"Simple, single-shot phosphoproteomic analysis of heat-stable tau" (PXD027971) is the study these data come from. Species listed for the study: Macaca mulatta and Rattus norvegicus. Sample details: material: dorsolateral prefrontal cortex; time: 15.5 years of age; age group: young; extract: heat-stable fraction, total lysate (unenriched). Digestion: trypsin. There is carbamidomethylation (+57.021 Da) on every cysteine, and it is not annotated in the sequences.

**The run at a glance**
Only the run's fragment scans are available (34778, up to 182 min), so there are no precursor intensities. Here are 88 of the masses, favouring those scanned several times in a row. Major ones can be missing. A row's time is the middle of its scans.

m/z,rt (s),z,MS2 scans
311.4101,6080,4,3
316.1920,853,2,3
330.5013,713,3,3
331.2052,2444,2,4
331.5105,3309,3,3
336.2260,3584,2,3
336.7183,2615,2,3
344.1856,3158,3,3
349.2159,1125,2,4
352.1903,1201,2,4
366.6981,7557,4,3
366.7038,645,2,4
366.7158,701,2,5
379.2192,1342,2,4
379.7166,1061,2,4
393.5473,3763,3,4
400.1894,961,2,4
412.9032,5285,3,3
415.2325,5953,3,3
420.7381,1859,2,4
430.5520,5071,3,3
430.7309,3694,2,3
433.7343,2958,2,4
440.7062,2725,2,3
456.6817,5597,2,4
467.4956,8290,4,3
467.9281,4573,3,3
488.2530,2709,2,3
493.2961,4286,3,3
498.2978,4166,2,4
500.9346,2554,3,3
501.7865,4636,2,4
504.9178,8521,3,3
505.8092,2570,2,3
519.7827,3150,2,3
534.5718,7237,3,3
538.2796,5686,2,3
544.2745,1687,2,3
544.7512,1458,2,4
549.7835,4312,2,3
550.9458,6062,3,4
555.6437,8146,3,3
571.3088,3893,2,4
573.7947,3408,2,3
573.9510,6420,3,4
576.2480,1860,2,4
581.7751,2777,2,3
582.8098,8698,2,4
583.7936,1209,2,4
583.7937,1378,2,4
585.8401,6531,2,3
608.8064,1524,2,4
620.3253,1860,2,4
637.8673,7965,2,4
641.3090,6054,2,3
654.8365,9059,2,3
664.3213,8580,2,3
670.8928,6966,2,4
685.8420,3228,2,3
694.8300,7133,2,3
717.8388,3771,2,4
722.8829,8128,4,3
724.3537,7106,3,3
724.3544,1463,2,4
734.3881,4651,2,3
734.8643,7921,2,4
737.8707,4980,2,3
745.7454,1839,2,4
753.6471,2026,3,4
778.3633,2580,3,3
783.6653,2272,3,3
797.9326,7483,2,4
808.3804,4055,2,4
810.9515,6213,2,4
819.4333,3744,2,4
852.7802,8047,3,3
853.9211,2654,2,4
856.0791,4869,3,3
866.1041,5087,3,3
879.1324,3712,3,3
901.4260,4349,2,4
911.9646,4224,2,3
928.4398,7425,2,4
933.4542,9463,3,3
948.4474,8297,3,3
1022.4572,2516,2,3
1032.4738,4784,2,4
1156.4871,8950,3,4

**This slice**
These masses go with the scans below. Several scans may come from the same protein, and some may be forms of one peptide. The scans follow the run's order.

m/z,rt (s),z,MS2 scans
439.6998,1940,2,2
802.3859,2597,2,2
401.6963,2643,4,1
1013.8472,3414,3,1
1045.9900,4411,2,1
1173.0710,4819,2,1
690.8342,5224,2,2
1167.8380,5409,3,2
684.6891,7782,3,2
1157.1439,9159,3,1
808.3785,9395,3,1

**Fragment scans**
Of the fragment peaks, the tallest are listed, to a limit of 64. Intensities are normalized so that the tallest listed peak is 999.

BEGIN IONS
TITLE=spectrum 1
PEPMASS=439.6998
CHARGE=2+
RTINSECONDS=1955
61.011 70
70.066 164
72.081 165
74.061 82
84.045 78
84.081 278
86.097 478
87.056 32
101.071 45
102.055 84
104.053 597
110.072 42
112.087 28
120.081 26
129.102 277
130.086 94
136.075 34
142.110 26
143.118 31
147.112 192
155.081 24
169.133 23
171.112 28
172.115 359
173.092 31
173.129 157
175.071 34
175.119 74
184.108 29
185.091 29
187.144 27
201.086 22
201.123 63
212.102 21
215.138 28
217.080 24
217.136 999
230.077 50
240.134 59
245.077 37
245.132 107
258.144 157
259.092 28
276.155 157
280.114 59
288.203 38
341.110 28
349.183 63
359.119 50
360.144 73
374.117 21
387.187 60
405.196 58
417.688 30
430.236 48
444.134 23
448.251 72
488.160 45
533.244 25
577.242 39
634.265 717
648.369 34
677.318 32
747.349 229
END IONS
Putative peptide: MLGGDEEK, probability 99%
Peak identities:
* 147.112 = y1
* 276.155 = y2
* 405.196 = y3
* 577.242 = y5
* 634.265 = y6
* 747.349 = y7
* 245.132 = b2
* 129.102 = y1-H2O
* 130.086 = y1-NH3
* 258.144 = y2-H2O
* 387.187 = y3-H2O
* 217.136 = a2
* 143.118 = internal LG-CO
* 171.112 = internal LG
* 217.080 = internal DE-CO
* 230.077 = internal GGD
* 245.077 = internal DE
* 259.092 = internal EE
* 359.119 = internal GGDE
* 374.117 = internal DEE
* 84.045 = immonium E-H2O
* 84.081 = immonium K-NH3
* 86.097 = immonium L/I
* 102.055 = immonium E
* 104.053 = immonium M

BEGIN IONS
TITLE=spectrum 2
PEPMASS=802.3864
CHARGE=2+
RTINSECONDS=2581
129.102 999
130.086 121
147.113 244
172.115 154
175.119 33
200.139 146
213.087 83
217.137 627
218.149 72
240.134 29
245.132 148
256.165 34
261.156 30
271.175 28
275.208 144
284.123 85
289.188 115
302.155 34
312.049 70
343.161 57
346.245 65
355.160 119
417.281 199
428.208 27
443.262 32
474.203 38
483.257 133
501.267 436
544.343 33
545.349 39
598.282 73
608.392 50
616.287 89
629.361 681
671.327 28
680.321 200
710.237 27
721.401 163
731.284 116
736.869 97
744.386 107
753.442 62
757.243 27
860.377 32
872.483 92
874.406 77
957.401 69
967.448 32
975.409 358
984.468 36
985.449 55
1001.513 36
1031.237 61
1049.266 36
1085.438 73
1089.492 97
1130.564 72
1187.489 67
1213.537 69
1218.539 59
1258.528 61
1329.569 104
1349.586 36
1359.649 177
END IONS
Compared with scan 1, this peptide measures about 725.37 Da heavier. The peaks in common include that scan's b2 and y1. Moved by the same mass: scan 1's y2 to 1001.513 (y9 here), y3 to 1130.564 (y10 here), y6 to 1359.649 (y13 here).
Putative peptide: MLGGDEEKDPDAAKK, probability 99%
Peak identities:
* 147.113 = y1
* 275.208 = y2
* 346.245 = y3
* 417.281 = y4
* 629.361 = y6
* 744.386 = y7
* 872.483 = y8
* 1001.513 = y9
* 501.267 = y9 2+
* 1130.564 = y10
* 1359.649 = y13
* 680.321 = y13 2+
* 736.869 = y14 2+
* 245.132 = b2
* 302.155 = b3
* 474.203 = b5
* 860.377 = b8
* 975.409 = b9
* 1187.489 = b11
* 1258.528 = b12
* 1329.569 = b13
* 129.102 = y1-H2O
* 130.086 = y1-NH3
* 671.327 = y13-H2O 2+
* 957.401 = b9-H2O
* 217.137 = a2
* 200.139 = internal AK
* 213.087 = internal DP
* 271.175 = internal AAK
* 284.123 = internal PDA
* 343.161 = internal LGGD
* 355.160 = internal PDAA
* 483.257 = internal PDAAK

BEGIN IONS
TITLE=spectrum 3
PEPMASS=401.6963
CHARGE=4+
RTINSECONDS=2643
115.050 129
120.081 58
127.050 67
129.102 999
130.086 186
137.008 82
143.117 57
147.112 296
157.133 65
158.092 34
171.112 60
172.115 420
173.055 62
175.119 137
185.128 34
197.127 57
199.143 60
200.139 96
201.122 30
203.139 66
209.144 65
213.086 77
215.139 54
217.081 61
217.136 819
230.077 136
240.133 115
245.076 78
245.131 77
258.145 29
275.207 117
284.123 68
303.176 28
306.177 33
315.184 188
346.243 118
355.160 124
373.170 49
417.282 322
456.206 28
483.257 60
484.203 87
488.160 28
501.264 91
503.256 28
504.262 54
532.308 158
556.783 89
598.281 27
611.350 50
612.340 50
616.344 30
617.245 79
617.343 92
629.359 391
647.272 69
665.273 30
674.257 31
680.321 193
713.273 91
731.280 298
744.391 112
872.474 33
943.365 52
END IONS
Same neutral mass as scan 2, at another charge. Shared peaks include scan 2's y2, y3, y4, y6, y7, y8, y9 2+ and y13 2+.
Putative peptide: MLGGDEEKDPDAAKK, probability 99%
Peak identities:
* 147.112 = y1
* 275.207 = y2
* 346.243 = y3
* 417.282 = y4
* 209.144 = y4 2+
* 532.308 = y5
* 629.359 = y6
* 315.184 = y6 2+
* 744.391 = y7
* 872.474 = y8
* 501.264 = y9 2+
* 680.321 = y13 2+
* 245.131 = b2
* 129.102 = y1-H2O
* 130.086 = y1-NH3
* 258.145 = y5-NH3 2+
* 611.350 = y6-H2O
* 612.340 = y6-NH3
* 306.177 = y6-H2O 2+
* 556.783 = y10-H2O 2+
* 217.136 = a2
* 115.050 = internal GG
* 143.117 = internal LG-CO
* 171.112 = internal LG
* 173.055 = internal GD
* 200.139 = internal AK
* 213.086 = internal DP
* 217.081 = internal DE-CO
* 230.077 = internal GGD
* 245.076 = internal DE
* 284.123 = internal PDA
* 355.160 = internal PDAA
* 373.170 = internal EKD
* 456.206 = internal KDPD
* 483.257 = internal PDAAK

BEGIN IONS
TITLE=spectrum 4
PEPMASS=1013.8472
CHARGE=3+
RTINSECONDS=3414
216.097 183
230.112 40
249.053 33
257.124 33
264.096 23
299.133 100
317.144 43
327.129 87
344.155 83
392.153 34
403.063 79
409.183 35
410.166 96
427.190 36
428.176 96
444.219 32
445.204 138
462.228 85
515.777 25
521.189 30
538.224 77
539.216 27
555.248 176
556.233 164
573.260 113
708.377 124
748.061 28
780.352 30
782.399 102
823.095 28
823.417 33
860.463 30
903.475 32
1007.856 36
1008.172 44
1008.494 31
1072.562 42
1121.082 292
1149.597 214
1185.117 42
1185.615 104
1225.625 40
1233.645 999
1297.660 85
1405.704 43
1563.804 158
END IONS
Putative peptide: no confident match

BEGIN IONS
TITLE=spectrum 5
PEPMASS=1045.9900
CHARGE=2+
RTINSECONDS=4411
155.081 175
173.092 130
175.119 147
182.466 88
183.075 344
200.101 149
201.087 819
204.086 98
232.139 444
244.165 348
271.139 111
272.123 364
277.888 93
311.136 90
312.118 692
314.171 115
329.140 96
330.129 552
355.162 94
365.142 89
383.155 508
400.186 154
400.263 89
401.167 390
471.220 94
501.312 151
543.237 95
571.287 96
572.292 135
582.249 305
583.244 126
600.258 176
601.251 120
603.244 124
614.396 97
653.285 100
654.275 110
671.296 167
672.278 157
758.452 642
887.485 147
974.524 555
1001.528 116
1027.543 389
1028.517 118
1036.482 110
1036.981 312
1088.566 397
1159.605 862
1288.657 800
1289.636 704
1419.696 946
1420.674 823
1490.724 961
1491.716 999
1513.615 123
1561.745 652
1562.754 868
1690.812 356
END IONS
Putative peptide: EAEAQAAMEANSEGSLTRPK isolated at M+1, probability 85%
Peak identities:
* 244.165 = y2
* 400.263 = y3
* 501.312 = y4
* 614.396 = y5
* 758.452 = y7
* 887.485 = y8
* 974.524 = y9
* 1088.566 = y10
* 1159.605 = y11
* 1288.657 = y12
* 1419.696 = y13
* 1490.724 = y14
* 1561.745 = y15
* 201.087 = b2
* 330.129 = b3
* 401.167 = b4
* 600.258 = b6
* 671.296 = b7
* 183.075 = b2-H2O
* 312.118 = b3-H2O
* 383.155 = b4-H2O
* 582.249 = b6-H2O
* 583.244 = b6-NH3
* 653.285 = b7-H2O
* 654.275 = b7-NH3
* 173.092 = a2
* 1036.482 = precursor-H2O 2+
* 1036.981 = precursor-NH3 2+
* 200.101 = internal AQ
* 271.139 = internal AQA
* 272.123 = internal AEA
* 1491.716 = y14 isotope
* 1562.754 = y15 isotope

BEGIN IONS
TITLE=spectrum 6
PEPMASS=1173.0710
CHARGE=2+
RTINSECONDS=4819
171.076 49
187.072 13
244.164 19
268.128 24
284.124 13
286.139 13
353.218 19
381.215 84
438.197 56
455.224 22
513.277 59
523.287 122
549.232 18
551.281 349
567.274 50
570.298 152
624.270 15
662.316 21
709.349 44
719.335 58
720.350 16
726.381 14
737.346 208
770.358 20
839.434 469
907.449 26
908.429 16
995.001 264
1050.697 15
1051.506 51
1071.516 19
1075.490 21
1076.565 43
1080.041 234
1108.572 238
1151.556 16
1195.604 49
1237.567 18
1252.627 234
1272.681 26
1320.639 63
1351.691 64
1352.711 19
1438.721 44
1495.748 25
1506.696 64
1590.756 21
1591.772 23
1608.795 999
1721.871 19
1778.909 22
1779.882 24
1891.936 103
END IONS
Putative peptide: GEP(+15.99)GPP(+15.99)GLP(+15.99)GSVGSP(+15.99)GVP(+15.99)GVGPP(+15.99)GAR, probability 65%
Peak identities:
* 513.277 = y5
* 570.298 = y6
* 726.381 = y8
* 839.434 = y9
* 1108.572 = y12
* 1195.604 = y13
* 1252.627 = y14
* 1351.691 = y15
* 1438.721 = y16
* 1495.748 = y17
* 1608.795 = y18
* 1721.871 = y19
* 1778.909 = y20
* 1891.936 = y21
* 995.001 = y22 2+
* 1080.041 = y24 2+
* 187.072 = b2
* 737.346 = b8
* 1237.567 = b14
* 1506.696 = b17
* 1591.772 = y18-NH3
* 1071.516 = y24-NH3 2+
* 549.232 = b6-H2O
* 719.335 = b8-H2O
* 709.349 = a8
* 171.076 = internal P(+15.99)G
* 268.128 = internal P(+15.99)GP
* 381.215 = internal PP(+15.99)GL
* 438.197 = internal P(+15.99)GPP(+15.99)G
* 551.281 = internal P(+15.99)GPP(+15.99)GL

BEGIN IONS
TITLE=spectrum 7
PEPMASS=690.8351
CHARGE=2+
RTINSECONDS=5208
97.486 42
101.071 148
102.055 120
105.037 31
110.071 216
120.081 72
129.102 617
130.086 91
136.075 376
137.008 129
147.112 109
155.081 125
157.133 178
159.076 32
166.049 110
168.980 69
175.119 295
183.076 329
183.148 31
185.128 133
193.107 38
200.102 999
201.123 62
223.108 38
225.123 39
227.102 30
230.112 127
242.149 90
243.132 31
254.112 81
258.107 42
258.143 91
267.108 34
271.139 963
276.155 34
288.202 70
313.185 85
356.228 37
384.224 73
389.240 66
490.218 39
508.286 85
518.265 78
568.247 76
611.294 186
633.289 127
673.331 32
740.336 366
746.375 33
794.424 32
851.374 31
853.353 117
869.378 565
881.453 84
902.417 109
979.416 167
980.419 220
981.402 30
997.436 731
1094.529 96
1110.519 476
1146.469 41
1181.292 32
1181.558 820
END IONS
Putative peptide: unassigned

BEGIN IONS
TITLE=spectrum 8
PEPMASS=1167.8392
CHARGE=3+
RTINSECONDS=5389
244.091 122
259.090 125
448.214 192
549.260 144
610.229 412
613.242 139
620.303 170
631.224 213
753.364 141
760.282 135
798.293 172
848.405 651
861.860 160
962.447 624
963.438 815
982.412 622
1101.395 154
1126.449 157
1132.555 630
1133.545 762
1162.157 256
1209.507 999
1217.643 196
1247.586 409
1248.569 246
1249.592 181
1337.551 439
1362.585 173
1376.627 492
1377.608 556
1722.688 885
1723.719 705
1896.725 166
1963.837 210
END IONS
Putative peptide: unassigned

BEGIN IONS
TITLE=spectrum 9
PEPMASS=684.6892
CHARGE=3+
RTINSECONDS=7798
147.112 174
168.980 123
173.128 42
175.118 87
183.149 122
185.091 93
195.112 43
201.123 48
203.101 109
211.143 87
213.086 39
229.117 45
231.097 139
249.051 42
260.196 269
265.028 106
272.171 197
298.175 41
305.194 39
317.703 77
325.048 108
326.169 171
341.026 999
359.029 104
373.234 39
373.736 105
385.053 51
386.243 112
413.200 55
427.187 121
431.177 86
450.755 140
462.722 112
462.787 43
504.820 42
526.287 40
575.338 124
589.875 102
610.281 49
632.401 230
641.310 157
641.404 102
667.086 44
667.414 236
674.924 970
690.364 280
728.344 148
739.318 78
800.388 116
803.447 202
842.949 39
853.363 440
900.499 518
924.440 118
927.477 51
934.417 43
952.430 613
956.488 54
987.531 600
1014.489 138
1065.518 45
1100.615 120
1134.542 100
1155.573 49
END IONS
Putative peptide: TEEIHENVISPLDLSDIK, probability 99%
Peak identities:
* 147.112 = y1
* 260.196 = y2
* 575.338 = y5
* 690.364 = y6
* 803.447 = y7
* 900.499 = y8
* 450.755 = y8 2+
* 987.531 = y9
* 1100.615 = y10
* 231.097 = b2
* 610.281 = b5
* 739.318 = b6
* 853.363 = b7
* 427.187 = b7 2+
* 952.430 = b8
* 1065.518 = b9
* 213.086 = b2-H2O
* 934.417 = b8-H2O
* 1134.542 = b10-H2O
* 203.101 = a2
* 924.440 = a8
* 173.128 = internal IS-CO
* 183.149 = internal PL-CO
* 185.091 = internal SP
* 201.123 = internal IS
* 211.143 = internal PL
* 229.117 = internal LD
* 298.175 = internal ISP
* 326.169 = internal PLD
* 413.200 = internal SPLD
* 431.177 = internal DLSD
* 526.287 = internal PLDLS
* 641.310 = internal PLDLSD

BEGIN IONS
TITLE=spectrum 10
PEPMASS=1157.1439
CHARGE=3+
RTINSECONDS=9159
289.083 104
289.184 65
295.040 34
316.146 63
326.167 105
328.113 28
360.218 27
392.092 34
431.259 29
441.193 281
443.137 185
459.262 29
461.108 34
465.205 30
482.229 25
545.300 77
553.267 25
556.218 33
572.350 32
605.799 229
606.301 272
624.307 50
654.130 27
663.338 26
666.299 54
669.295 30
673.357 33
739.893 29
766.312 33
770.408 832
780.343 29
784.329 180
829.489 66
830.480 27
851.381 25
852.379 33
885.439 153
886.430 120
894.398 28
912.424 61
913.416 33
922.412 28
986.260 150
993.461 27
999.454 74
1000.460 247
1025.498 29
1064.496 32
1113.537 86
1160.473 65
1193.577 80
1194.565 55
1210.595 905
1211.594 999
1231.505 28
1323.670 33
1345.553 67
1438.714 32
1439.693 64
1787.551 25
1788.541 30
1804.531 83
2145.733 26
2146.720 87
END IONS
Putative peptide: no reliable match

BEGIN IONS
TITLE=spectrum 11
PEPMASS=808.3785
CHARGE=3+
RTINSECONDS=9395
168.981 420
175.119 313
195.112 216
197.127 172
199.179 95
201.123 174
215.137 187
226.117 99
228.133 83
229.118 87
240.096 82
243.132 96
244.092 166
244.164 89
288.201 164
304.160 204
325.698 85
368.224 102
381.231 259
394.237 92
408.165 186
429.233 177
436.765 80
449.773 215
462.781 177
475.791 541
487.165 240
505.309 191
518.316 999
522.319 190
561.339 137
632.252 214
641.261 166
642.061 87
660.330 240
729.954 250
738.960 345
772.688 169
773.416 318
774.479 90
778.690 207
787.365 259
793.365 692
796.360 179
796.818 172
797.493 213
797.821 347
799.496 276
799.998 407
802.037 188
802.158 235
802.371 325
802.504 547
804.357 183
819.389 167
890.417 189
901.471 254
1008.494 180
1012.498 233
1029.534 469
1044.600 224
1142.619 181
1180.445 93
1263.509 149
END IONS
Putative peptide: not identified

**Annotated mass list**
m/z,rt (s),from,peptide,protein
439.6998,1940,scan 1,MLGGDEEK,CPLX1
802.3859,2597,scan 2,MLGGDEEKDPDAAKK,CPLX1
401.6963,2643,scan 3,MLGGDEEKDPDAAKK,CPLX1
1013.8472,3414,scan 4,unlabelled,-
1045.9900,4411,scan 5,EAEAQAAMEANSEGSLTRPK isolated at M+1,CPLX1
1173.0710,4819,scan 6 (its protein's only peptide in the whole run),GEP(+15.99)GPP(+15.99)GLP(+15.99)GSVGSP(+15.99)GVP(+15.99)GVGPP(+15.99)GAR (uncertain),"COL4A1, if the peptide is right (rests on one peptide)"
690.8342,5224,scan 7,unlabelled,-
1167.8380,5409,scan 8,unlabelled,-
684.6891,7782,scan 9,TEEIHENVISPLDLSDIK,LRPAP1
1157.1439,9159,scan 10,unlabelled,-
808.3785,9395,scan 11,unlabelled,-

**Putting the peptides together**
- Scans 1, 2, 3 and 5: 3 peptides of Complexin-1 (CPLX1, H9FP10). These scans cover residues 19-33 and 79-98 of its 134 residues.